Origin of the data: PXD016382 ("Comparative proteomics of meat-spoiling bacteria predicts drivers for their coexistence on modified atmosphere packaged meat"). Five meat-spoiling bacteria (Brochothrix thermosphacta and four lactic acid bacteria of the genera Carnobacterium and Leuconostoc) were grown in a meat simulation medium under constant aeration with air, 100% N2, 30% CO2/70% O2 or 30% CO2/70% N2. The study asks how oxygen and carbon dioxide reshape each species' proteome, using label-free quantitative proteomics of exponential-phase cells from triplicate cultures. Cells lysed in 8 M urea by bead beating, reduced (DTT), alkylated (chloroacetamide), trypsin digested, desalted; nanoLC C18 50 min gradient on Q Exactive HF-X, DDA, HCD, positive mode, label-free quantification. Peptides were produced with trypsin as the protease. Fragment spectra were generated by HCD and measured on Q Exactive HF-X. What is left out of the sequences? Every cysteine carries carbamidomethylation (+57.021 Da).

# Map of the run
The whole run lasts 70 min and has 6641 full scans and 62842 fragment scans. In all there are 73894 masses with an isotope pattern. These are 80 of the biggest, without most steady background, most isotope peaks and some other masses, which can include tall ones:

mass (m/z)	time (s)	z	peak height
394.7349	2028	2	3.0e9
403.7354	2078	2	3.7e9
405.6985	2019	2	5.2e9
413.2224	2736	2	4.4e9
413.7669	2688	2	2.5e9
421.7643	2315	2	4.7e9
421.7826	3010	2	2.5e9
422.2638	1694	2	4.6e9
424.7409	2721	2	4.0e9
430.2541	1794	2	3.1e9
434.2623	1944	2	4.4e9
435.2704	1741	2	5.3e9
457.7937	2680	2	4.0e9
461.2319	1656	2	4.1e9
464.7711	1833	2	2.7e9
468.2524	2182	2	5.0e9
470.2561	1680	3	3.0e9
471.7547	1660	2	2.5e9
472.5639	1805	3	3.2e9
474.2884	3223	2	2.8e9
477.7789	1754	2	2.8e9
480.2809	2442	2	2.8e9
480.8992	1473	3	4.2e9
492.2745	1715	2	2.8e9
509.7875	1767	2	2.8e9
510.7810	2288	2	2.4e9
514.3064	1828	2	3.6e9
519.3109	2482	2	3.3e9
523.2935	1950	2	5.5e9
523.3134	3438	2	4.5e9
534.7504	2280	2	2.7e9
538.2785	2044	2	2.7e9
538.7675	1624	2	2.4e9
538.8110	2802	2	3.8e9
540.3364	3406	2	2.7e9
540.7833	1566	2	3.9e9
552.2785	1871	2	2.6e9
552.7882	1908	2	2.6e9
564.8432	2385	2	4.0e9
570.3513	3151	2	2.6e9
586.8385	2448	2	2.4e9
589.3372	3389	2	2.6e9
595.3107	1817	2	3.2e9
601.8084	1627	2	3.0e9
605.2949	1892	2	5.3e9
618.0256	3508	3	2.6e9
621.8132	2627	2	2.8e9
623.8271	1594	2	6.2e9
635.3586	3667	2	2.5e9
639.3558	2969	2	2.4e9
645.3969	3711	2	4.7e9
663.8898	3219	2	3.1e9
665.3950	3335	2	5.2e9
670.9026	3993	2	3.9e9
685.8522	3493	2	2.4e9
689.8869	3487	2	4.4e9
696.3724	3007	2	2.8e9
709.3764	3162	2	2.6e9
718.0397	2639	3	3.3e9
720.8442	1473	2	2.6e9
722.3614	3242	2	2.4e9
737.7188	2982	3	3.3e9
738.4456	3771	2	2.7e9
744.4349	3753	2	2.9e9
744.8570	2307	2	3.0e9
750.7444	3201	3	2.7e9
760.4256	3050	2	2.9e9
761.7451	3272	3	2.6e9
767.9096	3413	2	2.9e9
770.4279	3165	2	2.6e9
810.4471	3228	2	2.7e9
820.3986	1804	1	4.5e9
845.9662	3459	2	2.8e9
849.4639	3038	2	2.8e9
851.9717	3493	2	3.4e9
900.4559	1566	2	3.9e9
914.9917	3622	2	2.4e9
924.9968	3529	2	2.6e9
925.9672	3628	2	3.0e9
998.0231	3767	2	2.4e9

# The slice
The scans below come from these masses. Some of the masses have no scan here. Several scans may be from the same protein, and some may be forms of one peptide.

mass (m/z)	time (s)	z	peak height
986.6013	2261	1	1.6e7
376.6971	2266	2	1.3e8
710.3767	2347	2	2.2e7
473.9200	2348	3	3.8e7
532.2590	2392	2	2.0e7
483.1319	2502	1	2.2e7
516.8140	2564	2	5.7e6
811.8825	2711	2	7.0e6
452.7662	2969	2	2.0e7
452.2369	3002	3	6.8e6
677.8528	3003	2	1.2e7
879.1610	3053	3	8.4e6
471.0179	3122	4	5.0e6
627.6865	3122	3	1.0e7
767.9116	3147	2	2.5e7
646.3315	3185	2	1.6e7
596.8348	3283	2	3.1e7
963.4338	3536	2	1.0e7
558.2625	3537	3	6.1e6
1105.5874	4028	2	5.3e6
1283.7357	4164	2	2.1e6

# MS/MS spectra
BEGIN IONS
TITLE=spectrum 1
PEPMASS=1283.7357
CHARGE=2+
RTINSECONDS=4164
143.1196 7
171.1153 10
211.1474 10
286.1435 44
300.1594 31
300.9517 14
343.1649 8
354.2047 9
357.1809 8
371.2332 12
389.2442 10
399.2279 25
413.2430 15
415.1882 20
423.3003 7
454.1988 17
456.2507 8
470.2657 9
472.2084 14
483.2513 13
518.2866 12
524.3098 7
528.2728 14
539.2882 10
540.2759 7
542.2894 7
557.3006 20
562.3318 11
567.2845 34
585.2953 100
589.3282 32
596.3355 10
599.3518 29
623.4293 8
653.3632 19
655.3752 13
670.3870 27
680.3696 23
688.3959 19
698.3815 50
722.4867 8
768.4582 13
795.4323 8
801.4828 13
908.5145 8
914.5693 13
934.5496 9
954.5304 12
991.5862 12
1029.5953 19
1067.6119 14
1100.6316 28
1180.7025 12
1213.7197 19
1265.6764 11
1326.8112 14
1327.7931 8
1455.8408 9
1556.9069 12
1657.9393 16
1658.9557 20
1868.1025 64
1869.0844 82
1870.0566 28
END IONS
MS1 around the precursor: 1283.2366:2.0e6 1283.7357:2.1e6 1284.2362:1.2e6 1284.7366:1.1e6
Leading candidate: GIDLGELPITTELLADLLVAEIEK selected as M+1, probability 99%
From: Energy-coupling factor transporter ATP-binding protein EcfA2 (RAK27_12345, A0AAW9JVX3)
Interpreted peaks:
a(2)+ 143.1196
b(2)+ 171.1153
int LP 211.1474
b(3)+ 286.1435
int LGE 300.1594
y(3)-H2O+ 371.2332
y(3)+ 389.2442
b(4)+ 399.2279
int LGEL 413.2430
int DLGE 415.1882
b(5)+ 456.2507
y(4)+ 518.2866
int PITTE 542.2894
a(6)+ 557.3006
b(6)-H2O+ 567.2845
b(6)+ 585.2953
y(5)+ 589.3282
int PITTEL 655.3752
y(6)-H2O+ 670.3870
b(7)-H2O+ 680.3696
y(6)+ 688.3959
b(7)+ 698.3815
b(8)+ 795.4323
y(7)+ 801.4828
b(9)+ 908.5145
y(8)+ 914.5693
y(17)++ 934.5496
y(9)+ 1029.5953
y(10)+ 1100.6316
y(11)+ 1213.7197
y(12)+ 1326.8112
y(13)+ 1455.8408
y(14)+ 1556.9069
y(15)+ 1657.9393
y(15)+ 13C 1658.9557
y(17)+ 1868.1025

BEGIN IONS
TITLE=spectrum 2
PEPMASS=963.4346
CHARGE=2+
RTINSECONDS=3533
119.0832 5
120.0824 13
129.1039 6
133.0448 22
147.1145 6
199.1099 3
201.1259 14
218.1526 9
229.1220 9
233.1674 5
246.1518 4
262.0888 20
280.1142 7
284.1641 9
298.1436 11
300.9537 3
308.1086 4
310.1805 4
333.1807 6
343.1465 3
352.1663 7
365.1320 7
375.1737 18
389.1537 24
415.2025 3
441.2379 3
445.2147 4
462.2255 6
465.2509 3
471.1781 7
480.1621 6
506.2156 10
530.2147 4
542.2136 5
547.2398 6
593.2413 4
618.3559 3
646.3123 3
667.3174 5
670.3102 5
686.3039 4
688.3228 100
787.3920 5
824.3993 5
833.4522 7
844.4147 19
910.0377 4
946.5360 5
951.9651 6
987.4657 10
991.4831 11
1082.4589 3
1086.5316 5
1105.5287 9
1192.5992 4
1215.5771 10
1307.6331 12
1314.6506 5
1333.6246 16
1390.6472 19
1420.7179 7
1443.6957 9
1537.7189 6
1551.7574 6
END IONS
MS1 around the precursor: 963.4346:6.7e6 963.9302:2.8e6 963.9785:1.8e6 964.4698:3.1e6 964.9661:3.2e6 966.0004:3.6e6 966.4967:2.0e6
Leading candidate: DICFGPMNFGVPEEDAK, probability 99%
From: Energy-coupling factor transporter ATP-binding protein EcfA2 (RAK27_12345, A0AAW9JVX3)
Interpreted peaks:
immonium F 120.0824
y(1)-H2O+ 129.1039
immonium C(cam) 133.0448
y(1)+ 147.1145
a(2)+ 201.1259
y(2)+ 218.1526
b(2)+ 229.1220
int CF-CO 280.1142
int CF 308.1086
y(3)+ 333.1807
int PMN 343.1465
int CFG 365.1320
b(3)+ 389.1537
y(4)+ 462.2255
int PEED 471.1781
int PEEDA 542.2136
int PMNFG 547.2398
b(5)+ 593.2413
int PMNFGV 646.3123
y(12)++ 667.3174
y(6)-H2O+ 670.3102
y(6)+ 688.3228
y(7)+ 787.3920
y(8)+ 844.4147
y(9)+ 991.4831
b(9)+ 1082.4589
y(10)+ 1105.5287
y(12)+ 1333.6246
y(13)+ 1390.6472
y(14)+ 1537.7189
Probable second peptide in the scan: TCIMIDDMINTGETLAK (2+), giving b(2)+ 262.0888, b(3)+ 375.1737, b(4)+ 506.2156, y(6)+ 618.3559, y(9)+ 946.5360, y(11)+ 1192.5992, y(12)+ 1307.6331, y(13)+ 1420.7179, y(14)+ 1551.7574

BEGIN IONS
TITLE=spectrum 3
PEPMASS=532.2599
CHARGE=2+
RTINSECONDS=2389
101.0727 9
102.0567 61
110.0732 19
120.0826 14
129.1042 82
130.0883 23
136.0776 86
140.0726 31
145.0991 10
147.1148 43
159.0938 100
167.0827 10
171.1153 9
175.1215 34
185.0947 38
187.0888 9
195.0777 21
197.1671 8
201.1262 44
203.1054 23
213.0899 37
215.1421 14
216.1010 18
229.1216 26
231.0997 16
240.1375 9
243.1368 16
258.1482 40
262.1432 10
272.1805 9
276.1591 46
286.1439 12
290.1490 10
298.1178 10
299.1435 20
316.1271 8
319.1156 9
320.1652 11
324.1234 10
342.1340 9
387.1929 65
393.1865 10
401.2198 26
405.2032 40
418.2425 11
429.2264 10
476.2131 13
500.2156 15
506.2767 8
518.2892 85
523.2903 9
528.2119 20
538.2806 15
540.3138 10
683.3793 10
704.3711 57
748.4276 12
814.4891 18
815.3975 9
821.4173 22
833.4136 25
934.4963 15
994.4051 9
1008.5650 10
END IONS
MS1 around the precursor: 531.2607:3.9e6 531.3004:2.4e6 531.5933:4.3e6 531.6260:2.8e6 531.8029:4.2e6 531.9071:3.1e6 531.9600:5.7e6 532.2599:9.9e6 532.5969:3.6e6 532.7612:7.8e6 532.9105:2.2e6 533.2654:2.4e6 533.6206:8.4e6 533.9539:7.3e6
Leading candidate: ETEWLEEK, probability 99%
From: Energy-coupling factor transporter ATP-binding protein EcfA2 (RAK27_12345, A0AAW9JVX3)
Interpreted peaks:
a(1)+ 102.0567
y(1)-H2O+ 129.1042
y(1)-NH3+ 130.0883
y(1)+ 147.1148
immonium W 159.0938
a(2)+ 203.1054
b(2)-H2O+ 213.0899
int LE-CO 215.1421
b(2)+ 231.0997
int LE 243.1368
y(2)-H2O+ 258.1482
y(2)+ 276.1591
b(3)-H2O+ 342.1340
y(3)-H2O+ 387.1929
y(3)+ 405.2032
y(4)+ 518.2892
b(4)-H2O+ 528.2119
y(5)+ 704.3711
y(6)-H2O+ 815.3975
y(6)+ 833.4136

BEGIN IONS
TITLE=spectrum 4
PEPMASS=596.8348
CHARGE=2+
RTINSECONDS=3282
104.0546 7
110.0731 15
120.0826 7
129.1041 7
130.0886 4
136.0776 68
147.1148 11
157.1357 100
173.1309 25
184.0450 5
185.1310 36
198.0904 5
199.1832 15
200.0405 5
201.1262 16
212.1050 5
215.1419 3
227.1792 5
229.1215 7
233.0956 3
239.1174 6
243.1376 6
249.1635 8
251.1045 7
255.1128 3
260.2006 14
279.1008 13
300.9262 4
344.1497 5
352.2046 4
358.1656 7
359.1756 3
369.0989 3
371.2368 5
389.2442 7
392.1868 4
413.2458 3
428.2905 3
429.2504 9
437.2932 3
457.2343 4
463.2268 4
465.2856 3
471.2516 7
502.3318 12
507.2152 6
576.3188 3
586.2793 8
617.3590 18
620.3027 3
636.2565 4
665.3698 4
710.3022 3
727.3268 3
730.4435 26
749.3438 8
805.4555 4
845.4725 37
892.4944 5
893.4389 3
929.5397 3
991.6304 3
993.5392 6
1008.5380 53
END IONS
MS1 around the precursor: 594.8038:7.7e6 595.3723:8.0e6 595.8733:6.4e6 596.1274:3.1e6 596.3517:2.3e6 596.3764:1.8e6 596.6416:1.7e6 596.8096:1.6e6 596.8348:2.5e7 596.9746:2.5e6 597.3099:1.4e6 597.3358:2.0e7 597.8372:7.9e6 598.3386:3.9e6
Leading candidate: ALYDIDLEIK, probability 99%
From: Energy-coupling factor transporter ATP-binding protein EcfA2 (RAK27_12345, A0AAW9JVX3)
Interpreted peaks:
y(1)-H2O+ 129.1041
y(1)-NH3+ 130.0886
immonium Y 136.0776
y(1)+ 147.1148
a(2)+ 157.1357
b(2)+ 185.1310
int DI-CO 201.1262
int DI 229.1215
int LE 243.1376
int YD-CO 251.1045
y(2)+ 260.2006
int YD 279.1008
int DID 344.1497
int DLE 358.1656
y(3)-H2O+ 371.2368
y(3)+ 389.2442
int LYD 392.1868
int DIDL 457.2343
b(4)+ 463.2268
int IDLE 471.2516
y(4)+ 502.3318
int YDID 507.2152
y(5)+ 617.3590
y(6)+ 730.4435
y(7)+ 845.4725
y(8)+ 1008.5380
Probable second peptide in the scan: TIHAIEVMGEMFPNAK (3+), giving b(2)+ 215.1419, b(3)+ 352.2046, y(4)+ 429.2504, y(5)+ 576.3188, b(6)+ 665.3698

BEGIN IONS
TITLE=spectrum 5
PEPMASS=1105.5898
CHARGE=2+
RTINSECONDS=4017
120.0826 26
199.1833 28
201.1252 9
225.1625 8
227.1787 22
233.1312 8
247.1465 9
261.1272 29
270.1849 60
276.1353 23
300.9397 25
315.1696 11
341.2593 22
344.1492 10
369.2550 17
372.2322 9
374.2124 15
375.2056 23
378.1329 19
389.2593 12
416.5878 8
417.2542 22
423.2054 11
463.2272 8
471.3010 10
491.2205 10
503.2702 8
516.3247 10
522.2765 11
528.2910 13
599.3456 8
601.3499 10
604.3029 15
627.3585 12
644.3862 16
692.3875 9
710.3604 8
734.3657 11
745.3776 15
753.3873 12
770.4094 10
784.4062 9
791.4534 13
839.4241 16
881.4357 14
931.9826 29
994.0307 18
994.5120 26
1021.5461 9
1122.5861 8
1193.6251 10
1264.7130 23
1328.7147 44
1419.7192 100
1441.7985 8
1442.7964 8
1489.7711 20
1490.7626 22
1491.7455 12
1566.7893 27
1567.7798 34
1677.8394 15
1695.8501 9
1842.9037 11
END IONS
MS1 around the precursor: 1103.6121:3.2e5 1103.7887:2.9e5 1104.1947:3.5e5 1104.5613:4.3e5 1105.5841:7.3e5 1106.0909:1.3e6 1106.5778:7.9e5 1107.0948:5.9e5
Leading candidate: VGIVFQFPEAQLFEETVEK, probability 99%
From: Energy-coupling factor transporter ATP-binding protein EcfA2 (RAK27_12345, A0AAW9JVX3)
Interpreted peaks:
immonium F 120.0826
b(3)+ 270.1849
a(4)+ 341.2593
b(4)+ 369.2550
int VFQ 375.2056
int GIVF 417.2542
int FQF 423.2054
b(5)+ 516.3247
int VFQF 522.2765
b(6)-NH3+ 627.3585
b(6)+ 644.3862
y(12)++ 710.3604
y(6)+ 734.3657
b(7)+ 791.4534
y(7)+ 881.4357
y(9)+ 1122.5861
y(10)+ 1193.6251
y(12)+ 1419.7192
y(13)+ 1566.7893
y(13)+ 13C 1567.7798

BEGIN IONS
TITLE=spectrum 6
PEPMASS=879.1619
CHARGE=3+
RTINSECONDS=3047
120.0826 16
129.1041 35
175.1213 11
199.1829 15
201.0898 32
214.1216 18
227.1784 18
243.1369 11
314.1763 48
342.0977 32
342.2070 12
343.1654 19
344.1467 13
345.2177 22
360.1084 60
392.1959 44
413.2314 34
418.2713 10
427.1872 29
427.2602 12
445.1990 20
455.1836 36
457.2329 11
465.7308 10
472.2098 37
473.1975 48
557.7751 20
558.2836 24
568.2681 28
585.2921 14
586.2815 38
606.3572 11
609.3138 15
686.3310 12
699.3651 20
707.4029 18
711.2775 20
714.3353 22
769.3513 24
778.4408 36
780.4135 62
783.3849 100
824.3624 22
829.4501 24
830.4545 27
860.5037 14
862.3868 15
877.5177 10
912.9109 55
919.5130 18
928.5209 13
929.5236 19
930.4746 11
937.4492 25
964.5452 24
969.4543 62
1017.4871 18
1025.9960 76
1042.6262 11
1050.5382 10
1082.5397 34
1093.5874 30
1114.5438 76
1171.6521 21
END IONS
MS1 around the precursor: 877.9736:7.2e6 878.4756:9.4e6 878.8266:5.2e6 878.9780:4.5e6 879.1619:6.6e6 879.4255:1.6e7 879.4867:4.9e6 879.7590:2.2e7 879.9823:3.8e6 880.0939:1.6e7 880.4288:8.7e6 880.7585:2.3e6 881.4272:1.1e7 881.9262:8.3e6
Leading candidate: none found

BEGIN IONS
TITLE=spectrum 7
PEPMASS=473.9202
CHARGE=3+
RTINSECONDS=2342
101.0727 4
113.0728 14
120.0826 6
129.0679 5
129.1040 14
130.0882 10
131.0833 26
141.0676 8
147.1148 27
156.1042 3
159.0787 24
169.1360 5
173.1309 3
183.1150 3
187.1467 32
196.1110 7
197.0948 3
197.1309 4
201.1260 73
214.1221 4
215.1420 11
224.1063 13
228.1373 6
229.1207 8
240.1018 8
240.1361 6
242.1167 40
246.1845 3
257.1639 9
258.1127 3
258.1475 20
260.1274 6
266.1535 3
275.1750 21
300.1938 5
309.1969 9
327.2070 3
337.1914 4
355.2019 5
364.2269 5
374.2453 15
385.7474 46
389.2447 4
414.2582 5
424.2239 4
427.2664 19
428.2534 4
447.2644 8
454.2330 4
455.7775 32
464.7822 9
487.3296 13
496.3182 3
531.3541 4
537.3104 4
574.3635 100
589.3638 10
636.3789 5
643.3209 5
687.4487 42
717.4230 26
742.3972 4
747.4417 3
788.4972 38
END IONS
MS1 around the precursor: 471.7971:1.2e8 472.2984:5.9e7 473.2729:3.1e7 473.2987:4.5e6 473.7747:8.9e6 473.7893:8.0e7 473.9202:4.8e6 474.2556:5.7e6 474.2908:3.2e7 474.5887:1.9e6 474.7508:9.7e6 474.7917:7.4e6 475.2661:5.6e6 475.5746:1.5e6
Leading candidate: TGSFTALVGHTGSGK, probability 90%
From: Energy-coupling factor transporter ATP-binding protein EcfA2 (RAK27_12345, A0AAW9JVX3)
Interpreted peaks:
immonium F 120.0826
y(1)-NH3+ 130.0882
a(2)+ 131.0833
b(2)-H2O+ 141.0676
y(1)+ 147.1148
b(2)+ 159.0787
y(7)+ 643.3209
y(8)+ 742.3972

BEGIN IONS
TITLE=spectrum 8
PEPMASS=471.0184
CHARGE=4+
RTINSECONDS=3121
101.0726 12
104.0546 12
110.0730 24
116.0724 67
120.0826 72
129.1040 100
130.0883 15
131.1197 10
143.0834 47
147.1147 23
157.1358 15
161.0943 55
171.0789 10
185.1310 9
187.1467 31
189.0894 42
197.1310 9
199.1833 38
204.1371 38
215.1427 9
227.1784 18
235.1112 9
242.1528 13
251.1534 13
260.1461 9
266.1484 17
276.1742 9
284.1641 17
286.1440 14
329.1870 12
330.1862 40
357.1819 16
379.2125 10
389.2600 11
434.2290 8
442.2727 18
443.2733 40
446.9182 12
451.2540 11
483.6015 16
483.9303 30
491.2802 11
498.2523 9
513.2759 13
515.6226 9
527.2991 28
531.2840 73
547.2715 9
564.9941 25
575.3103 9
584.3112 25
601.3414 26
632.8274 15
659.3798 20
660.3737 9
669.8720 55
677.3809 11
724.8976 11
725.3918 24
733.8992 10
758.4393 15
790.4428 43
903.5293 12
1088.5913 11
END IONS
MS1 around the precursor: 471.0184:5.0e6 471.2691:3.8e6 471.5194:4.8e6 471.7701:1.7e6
Leading candidate: STILQHLNALMKPTEGK, probability 99%
From: Energy-coupling factor transporter ATP-binding protein EcfA2 (RAK27_12345, A0AAW9JVX3)
Interpreted peaks:
immonium Q 101.0726
immonium M 104.0546
immonium H 110.0730
y(1)-H2O+ 129.1040
y(1)-NH3+ 130.0883
y(1)+ 147.1147
int AL-CO 157.1358
a(2)+ 161.0943
b(2)-H2O+ 171.0789
int AL 185.1310
int TI-CO 187.1467
b(2)+ 189.0894
int TI-H2O 197.1310
int IL-CO 199.1833
y(2)+ 204.1371
int TI 215.1427
int IL 227.1784
int LQ 242.1528
int HL 251.1534
int MK 260.1461
y(5)++ 266.1484
b(3)-H2O+ 284.1641
int LQH 379.2125
y(4)+ 434.2290
y(12)+++ 446.9182
y(5)-H2O+ 513.2759
y(14)+++ 527.2991
y(5)+ 531.2840
y(15)+++ 564.9941
y(11)++ 601.3414
y(6)+ 659.3798
y(12)++ 669.8720
y(13)-H2O++ 724.8976
y(13)-NH3++ 725.3918
y(13)++ 733.8992
y(14)++ 790.4428
y(10)+ 1088.5913

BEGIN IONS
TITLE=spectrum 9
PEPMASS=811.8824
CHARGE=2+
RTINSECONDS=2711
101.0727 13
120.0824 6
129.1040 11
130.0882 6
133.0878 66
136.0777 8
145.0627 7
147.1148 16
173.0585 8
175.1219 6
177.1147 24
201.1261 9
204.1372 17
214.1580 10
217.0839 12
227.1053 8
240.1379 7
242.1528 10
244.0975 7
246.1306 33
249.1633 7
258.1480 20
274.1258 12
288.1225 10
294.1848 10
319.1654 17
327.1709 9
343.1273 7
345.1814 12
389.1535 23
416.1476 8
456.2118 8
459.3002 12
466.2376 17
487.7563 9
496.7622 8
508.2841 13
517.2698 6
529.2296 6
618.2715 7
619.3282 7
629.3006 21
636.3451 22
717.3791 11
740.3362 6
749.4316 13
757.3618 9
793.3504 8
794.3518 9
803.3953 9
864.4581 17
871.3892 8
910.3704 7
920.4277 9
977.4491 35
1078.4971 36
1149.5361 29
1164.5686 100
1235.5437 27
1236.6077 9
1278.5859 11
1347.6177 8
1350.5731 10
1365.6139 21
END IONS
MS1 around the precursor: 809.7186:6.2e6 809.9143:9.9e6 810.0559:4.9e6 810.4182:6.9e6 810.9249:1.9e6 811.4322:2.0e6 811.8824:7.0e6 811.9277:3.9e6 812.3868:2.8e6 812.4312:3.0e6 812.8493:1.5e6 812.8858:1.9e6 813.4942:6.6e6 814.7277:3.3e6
Leading candidate: SGISEATGYQYFDGK, probability 99%
From: XRE family transcriptional regulator (RAK27_17055, A0AAW9K3F9)
Interpreted peaks:
immonium Q 101.0727
immonium F 120.0824
y(1)-H2O+ 129.1040
y(1)-NH3+ 130.0882
immonium Y 136.0777
b(2)+ 145.0627
y(1)+ 147.1148
y(2)+ 204.1372
b(3)-H2O+ 240.1379
b(3)+ 258.1480
int SEA 288.1225
y(3)+ 319.1654
b(4)-H2O+ 327.1709
b(4)+ 345.1814
b(5)-H2O+ 456.2118
y(4)+ 466.2376
y(5)+ 629.3006
y(6)-NH3+ 740.3362
y(6)+ 757.3618
y(7)+ 920.4277
y(8)+ 977.4491
y(9)+ 1078.4971
y(10)+ 1149.5361
y(11)+ 1278.5859
y(12)+ 1365.6139

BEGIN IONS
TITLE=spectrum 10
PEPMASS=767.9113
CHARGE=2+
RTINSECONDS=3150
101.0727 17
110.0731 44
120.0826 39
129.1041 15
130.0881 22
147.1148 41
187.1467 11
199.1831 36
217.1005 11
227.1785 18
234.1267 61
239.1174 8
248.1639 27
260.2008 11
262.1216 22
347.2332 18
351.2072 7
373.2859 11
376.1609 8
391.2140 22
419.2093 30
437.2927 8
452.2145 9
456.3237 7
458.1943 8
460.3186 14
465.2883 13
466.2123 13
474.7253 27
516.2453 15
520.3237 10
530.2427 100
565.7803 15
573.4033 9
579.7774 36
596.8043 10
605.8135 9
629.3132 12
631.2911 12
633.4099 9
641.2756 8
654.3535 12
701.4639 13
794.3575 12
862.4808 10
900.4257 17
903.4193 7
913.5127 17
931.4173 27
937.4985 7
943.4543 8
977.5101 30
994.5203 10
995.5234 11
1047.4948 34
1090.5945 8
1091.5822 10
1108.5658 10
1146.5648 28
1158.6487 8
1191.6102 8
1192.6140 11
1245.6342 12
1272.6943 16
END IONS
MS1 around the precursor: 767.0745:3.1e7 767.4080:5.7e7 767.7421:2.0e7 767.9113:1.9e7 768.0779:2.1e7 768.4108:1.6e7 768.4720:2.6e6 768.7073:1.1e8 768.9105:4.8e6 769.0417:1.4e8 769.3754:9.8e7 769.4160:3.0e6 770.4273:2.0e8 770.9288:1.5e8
Leading candidate: NFNDDNIQLLVTK selected as M+1, probability 99%
From: Helix-turn-helix domain-containing protein (RAK27_03615, A0AAW9K1Y2)
Interpreted peaks:
immonium Q 101.0727
immonium F 120.0826
y(1)-H2O+ 129.1041
y(1)-NH3+ 130.0881
y(1)+ 147.1148
a(2)+ 234.1267
y(2)+ 248.1639
b(2)+ 262.1216
y(3)+ 347.2332
int DDNI 458.1943
y(4)+ 460.3186
y(5)+ 573.4033
y(6)+ 701.4639
y(10)+ 1158.6487
y(11)+ 1272.6943

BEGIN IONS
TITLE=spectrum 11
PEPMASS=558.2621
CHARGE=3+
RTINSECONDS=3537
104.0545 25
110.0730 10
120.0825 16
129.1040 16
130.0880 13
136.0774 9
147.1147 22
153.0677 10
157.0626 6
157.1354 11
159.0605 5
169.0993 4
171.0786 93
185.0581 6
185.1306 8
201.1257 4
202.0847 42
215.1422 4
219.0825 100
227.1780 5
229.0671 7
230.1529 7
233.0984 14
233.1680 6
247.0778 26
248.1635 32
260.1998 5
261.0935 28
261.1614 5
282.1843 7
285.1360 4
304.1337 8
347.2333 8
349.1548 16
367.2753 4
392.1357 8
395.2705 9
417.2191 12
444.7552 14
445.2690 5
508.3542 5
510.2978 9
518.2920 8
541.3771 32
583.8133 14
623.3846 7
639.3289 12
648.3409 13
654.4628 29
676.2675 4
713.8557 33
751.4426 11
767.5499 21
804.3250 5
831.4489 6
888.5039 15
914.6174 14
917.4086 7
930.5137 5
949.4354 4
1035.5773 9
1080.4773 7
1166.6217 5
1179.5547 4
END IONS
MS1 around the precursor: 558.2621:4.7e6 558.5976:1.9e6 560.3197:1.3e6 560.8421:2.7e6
Leading candidate: DMMEMFHQLYVTK, probability 99%
From: Energy-coupling factor transporter ATP-binding protein EcfA2 (RAK27_12345, A0AAW9JVX3)
Interpreted peaks:
immonium M 104.0545
immonium H 110.0730
immonium F 120.0825
y(1)-H2O+ 129.1040
y(1)-NH3+ 130.0880
immonium Y 136.0774
y(1)+ 147.1147
int VT 201.1257
a(2)+ 219.0825
b(2)-H2O+ 229.0671
y(2)-H2O+ 230.1529
int ME-CO 233.0984
b(2)+ 247.0778
y(2)+ 248.1635
int ME 261.0935
int FH 285.1360
y(3)+ 347.2333
int MME 392.1357
y(7)++ 444.7552
y(4)+ 510.2978
y(8)++ 518.2920
y(9)++ 583.8133
y(5)+ 623.3846
y(10)-H2O++ 639.3289
y(10)++ 648.3409
y(11)++ 713.8557
y(6)+ 751.4426
y(7)+ 888.5039
y(8)+ 1035.5773
y(9)+ 1166.6217

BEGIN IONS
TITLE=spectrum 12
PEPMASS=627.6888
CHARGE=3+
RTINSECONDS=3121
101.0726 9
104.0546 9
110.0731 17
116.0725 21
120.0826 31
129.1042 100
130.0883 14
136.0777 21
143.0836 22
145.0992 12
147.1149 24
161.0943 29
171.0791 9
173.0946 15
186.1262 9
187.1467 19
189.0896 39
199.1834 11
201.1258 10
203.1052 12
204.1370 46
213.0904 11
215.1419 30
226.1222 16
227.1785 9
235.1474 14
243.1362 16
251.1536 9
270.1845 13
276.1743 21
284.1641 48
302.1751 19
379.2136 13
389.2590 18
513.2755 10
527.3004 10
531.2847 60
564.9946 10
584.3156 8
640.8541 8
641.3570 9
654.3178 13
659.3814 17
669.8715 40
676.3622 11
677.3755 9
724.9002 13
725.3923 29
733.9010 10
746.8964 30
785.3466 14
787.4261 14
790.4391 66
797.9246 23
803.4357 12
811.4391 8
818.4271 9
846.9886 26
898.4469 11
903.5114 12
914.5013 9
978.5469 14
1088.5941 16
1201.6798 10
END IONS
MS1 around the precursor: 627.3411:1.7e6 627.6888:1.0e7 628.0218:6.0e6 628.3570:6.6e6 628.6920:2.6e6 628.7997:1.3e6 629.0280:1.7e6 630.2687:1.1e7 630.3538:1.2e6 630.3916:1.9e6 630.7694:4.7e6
Same neutral mass as scan 8, in a different charge state and at about the same time. The peaks in common include that scan's y(5)+, y(6)+, y(10)+, y(12)++, y(13)++, y(14)++, y(14)+++ and y(15)+++.
Leading candidate: STILQHLNALMKPTEGK, probability 99%
From: Energy-coupling factor transporter ATP-binding protein EcfA2 (RAK27_12345, A0AAW9JVX3)
Interpreted peaks:
immonium Q 101.0726
immonium M 104.0546
immonium H 110.0731
y(1)-H2O+ 129.1042
y(1)-NH3+ 130.0883
y(1)+ 147.1149
a(2)+ 161.0943
b(2)-H2O+ 171.0791
y(2)-H2O+ 186.1262
int TI-CO 187.1467
b(2)+ 189.0896
int IL-CO 199.1834
y(2)+ 204.1370
int TI 215.1419
int IL 227.1785
int HL 251.1536
b(3)-H2O+ 284.1641
b(3)+ 302.1751
int LQH 379.2136
y(5)-H2O+ 513.2755
y(14)+++ 527.3004
y(5)+ 531.2847
y(15)+++ 564.9946
y(6)+ 659.3814
y(12)++ 669.8715
y(13)-H2O++ 724.9002
y(13)-NH3++ 725.3923
y(13)++ 733.9010
y(14)++ 790.4391
y(15)++ 846.9886
y(8)+ 903.5114
b(9)+ 978.5469
y(10)+ 1088.5941
y(11)+ 1201.6798

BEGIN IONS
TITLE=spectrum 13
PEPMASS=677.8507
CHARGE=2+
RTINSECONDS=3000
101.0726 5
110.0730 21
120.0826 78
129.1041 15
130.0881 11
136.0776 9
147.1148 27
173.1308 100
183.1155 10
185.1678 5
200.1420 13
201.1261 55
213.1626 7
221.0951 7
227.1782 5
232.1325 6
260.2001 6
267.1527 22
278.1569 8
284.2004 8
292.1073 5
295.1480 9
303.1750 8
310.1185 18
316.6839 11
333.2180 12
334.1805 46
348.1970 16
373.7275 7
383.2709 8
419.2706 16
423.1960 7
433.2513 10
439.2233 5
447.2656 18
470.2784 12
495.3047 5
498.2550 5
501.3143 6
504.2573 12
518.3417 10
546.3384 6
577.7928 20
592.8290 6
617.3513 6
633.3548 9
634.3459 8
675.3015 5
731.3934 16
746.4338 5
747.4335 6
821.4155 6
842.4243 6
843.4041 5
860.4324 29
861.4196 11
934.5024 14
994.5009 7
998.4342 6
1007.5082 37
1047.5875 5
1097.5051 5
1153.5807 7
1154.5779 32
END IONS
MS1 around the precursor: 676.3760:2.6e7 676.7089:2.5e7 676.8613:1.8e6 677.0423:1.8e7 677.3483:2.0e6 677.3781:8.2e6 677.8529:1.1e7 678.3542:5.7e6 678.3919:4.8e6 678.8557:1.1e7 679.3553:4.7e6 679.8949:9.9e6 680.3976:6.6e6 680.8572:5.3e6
Leading candidate: SLFFENFHSVK, probability 99%
From: Helix-turn-helix domain-containing protein (RAK27_03615, A0AAW9K1Y2)
Interpreted peaks:
immonium H 110.0730
immonium F 120.0826
y(1)-H2O+ 129.1041
y(1)-NH3+ 130.0881
y(1)+ 147.1148
a(2)+ 173.1308
b(2)-H2O+ 183.1155
b(2)+ 201.1261
int FF-CO 267.1527
int FF 295.1480
y(3)+ 333.2180
b(3)+ 348.1970
y(4)+ 470.2784
y(8)++ 504.2573
y(9)++ 577.7928
y(5)+ 617.3513
y(6)+ 731.3934
y(7)-H2O+ 842.4243
y(7)-NH3+ 843.4041
y(7)+ 860.4324
y(8)+ 1007.5082
y(9)+ 1154.5779

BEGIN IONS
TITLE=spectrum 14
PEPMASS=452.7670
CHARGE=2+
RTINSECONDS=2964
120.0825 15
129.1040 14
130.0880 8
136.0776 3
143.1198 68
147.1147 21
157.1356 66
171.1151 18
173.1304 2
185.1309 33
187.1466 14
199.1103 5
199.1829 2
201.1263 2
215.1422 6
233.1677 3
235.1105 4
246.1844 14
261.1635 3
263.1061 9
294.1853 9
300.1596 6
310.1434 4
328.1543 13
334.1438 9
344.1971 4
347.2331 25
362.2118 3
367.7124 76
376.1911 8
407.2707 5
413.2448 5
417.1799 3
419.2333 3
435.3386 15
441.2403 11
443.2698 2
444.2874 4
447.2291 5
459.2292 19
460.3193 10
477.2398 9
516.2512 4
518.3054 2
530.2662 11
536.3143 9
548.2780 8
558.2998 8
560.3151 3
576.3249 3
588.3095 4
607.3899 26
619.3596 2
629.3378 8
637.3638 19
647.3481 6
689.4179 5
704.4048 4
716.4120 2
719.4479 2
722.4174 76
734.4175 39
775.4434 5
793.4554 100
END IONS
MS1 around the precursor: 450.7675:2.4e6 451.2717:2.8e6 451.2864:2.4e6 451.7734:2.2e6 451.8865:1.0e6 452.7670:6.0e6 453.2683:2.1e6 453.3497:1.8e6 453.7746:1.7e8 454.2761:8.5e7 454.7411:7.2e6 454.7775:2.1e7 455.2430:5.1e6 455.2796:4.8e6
Leading candidate: GLPTEIFK, probability 99%
From: Energy-coupling factor transporter ATP-binding protein EcfA2 (RAK27_12345, A0AAW9JVX3)
Interpreted peaks:
immonium F 120.0825
y(1)-H2O+ 129.1040
y(1)-NH3+ 130.0880
a(2)+ 143.1198
y(1)+ 147.1147
b(2)+ 171.1151
y(2)+ 294.1853
int PTE-H2O 310.1434
int PTE 328.1543
y(6)++ 367.7124
y(3)+ 407.2707
int LPTE 441.2403
y(4)-H2O+ 518.3054
y(4)+ 536.3143
int PTEIF 588.3095
y(5)+ 637.3638
y(6)-H2O+ 716.4120
y(6)+ 734.4175

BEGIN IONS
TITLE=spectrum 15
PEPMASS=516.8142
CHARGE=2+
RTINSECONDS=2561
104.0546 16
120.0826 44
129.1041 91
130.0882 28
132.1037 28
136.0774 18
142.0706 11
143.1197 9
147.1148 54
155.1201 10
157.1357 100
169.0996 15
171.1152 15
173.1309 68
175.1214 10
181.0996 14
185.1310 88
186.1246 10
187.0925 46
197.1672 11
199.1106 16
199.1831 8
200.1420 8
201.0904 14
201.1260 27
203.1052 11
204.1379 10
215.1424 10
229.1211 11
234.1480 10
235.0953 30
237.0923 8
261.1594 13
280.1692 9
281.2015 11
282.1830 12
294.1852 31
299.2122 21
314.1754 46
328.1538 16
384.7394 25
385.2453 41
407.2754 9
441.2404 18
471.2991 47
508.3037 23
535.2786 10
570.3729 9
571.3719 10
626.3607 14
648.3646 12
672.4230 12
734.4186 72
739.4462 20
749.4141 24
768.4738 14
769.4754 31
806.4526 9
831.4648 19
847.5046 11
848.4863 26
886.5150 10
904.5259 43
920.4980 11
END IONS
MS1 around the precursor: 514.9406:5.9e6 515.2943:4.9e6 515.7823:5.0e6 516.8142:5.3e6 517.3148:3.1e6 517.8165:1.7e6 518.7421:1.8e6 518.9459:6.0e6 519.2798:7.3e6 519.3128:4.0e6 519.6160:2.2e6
Relative to scan 14, this peptide measures about 128.09 Da heavier. The peaks in common include that scan's y(1)+, y(2)+, y(3)+ and y(6)+. Shifted by that mass: scan 14's b(2)+ to 299.2122 (b(3)+ here).
Leading candidate: KGLPTEIFK, probability 99%
From: Energy-coupling factor transporter ATP-binding protein EcfA2 (RAK27_12345, A0AAW9JVX3)
Interpreted peaks:
immonium F 120.0826
y(1)-H2O+ 129.1041
y(1)-NH3+ 130.0882
y(1)+ 147.1148
b(2)-NH3+ 169.0996
b(2)+ 186.1246
b(3)-H2O+ 281.2015
b(3)-NH3+ 282.1830
y(2)+ 294.1852
b(3)+ 299.2122
int PTE 328.1538
y(3)+ 407.2754
int LPTE 441.2404
p-NH3++ 508.3037
b(6)+ 626.3607
y(6)+ 734.4186
b(7)+ 739.4462
y(7)+ 847.5046
b(8)+ 886.5150
y(8)+ 904.5259
Probable second peptide in the scan: AIVTLTAESK (2+), giving b(2)+ 185.1310, y(2)+ 234.1480, y(5)+ 535.2786, y(6)+ 648.3646, y(7)+ 749.4141, y(8)+ 848.4863

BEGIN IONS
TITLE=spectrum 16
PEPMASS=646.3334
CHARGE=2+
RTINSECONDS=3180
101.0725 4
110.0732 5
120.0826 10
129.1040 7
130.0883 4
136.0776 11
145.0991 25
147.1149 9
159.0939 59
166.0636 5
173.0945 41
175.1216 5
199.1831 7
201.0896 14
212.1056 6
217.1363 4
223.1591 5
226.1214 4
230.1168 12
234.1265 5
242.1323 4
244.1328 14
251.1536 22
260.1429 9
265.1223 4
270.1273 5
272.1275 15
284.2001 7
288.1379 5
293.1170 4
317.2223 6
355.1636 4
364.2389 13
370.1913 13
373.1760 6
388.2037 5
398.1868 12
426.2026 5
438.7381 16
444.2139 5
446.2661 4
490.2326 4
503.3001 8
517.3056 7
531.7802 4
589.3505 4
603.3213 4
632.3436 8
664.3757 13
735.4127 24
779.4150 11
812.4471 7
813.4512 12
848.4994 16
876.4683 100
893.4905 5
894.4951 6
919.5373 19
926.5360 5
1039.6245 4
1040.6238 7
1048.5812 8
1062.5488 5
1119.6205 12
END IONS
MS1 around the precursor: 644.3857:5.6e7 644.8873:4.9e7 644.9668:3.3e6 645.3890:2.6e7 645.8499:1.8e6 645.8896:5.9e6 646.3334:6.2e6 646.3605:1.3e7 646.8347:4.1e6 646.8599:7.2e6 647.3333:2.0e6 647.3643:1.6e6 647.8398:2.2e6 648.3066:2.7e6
Leading candidate: GATWPFETINR, probability 99%
From: Helix-turn-helix domain-containing protein (RAK27_03615, A0AAW9K1Y2)
Interpreted peaks:
a(2)+ 101.0725
immonium F 120.0826
immonium W 159.0939
y(1)+ 175.1216
b(3)-H2O+ 212.1056
b(3)+ 230.1168
b(4)-H2O+ 398.1868
y(7)++ 438.7381
y(4)+ 503.3001
y(8)++ 531.7802
y(5)+ 632.3436
y(6)+ 779.4150
y(7)+ 876.4683
y(8)+ 1062.5488
Probable second peptide in the scan: TAAEALAFAEAVK (2+), giving y(1)+ 147.1149, b(2)+ 173.0945, b(3)+ 244.1328, y(3)+ 317.2223, b(4)+ 373.1760, b(5)+ 444.2139, y(4)+ 446.2661, y(5)+ 517.3056, y(6)+ 664.3757, y(7)+ 735.4127, y(8)+ 848.4994, y(9)+ 919.5373, y(10)+ 1048.5812, y(11)+ 1119.6205

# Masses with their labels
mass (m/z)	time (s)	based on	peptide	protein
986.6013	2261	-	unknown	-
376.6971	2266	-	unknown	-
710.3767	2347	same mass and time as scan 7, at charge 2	TGSFTALVGHTGSGK	Energy-coupling factor transporter ATP-binding protein EcfA2 (A0AAW9JVX3)
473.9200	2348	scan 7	TGSFTALVGHTGSGK	Energy-coupling factor transporter ATP-binding protein EcfA2 (A0AAW9JVX3)
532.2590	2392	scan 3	ETEWLEEK	Energy-coupling factor transporter ATP-binding protein EcfA2 (A0AAW9JVX3)
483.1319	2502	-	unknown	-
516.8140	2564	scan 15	KGLPTEIFK	Energy-coupling factor transporter ATP-binding protein EcfA2 (A0AAW9JVX3)
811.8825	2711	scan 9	SGISEATGYQYFDGK	XRE family transcriptional regulator (A0AAW9K3F9)
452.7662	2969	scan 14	GLPTEIFK	Energy-coupling factor transporter ATP-binding protein EcfA2 (A0AAW9JVX3)
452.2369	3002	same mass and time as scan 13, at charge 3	SLFFENFHSVK	Helix-turn-helix domain-containing protein (A0AAW9K1Y2)
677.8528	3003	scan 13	SLFFENFHSVK	Helix-turn-helix domain-containing protein (A0AAW9K1Y2)
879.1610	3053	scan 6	unknown	-
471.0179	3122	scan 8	STILQHLNALMKPTEGK	Energy-coupling factor transporter ATP-binding protein EcfA2 (A0AAW9JVX3)
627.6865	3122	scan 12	STILQHLNALMKPTEGK	Energy-coupling factor transporter ATP-binding protein EcfA2 (A0AAW9JVX3)
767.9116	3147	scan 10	NFNDDNIQLLVTK selected as M+1	Helix-turn-helix domain-containing protein (A0AAW9K1Y2)
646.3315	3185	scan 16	GATWPFETINR	Helix-turn-helix domain-containing protein (A0AAW9K1Y2)
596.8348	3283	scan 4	ALYDIDLEIK	Energy-coupling factor transporter ATP-binding protein EcfA2 (A0AAW9JVX3)
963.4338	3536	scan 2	DICFGPMNFGVPEEDAK	Energy-coupling factor transporter ATP-binding protein EcfA2 (A0AAW9JVX3)
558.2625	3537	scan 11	DMMEMFHQLYVTK	Energy-coupling factor transporter ATP-binding protein EcfA2 (A0AAW9JVX3)
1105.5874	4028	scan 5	VGIVFQFPEAQLFEETVEK	Energy-coupling factor transporter ATP-binding protein EcfA2 (A0AAW9JVX3)
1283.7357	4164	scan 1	GIDLGELPITTELLADLLVAEIEK selected as M+1	Energy-coupling factor transporter ATP-binding protein EcfA2 (A0AAW9JVX3)

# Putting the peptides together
- Scans 1, 2, 3, 4, 5, 7, 8, 11, 12, 14 and 15: 10 peptides of Energy-coupling factor transporter ATP-binding protein EcfA2 (RAK27_12345, A0AAW9JVX3). These scans cover residues 22-63, 87-122, 183-195, 227-243 and 262-285 of its 293 residues.
- Scans 10, 13 and 16: 3 peptides of Helix-turn-helix domain-containing protein (RAK27_03615, A0AAW9K1Y2). These scans cover residues 59-71, 104-114 and 173-183 of its 267 residues.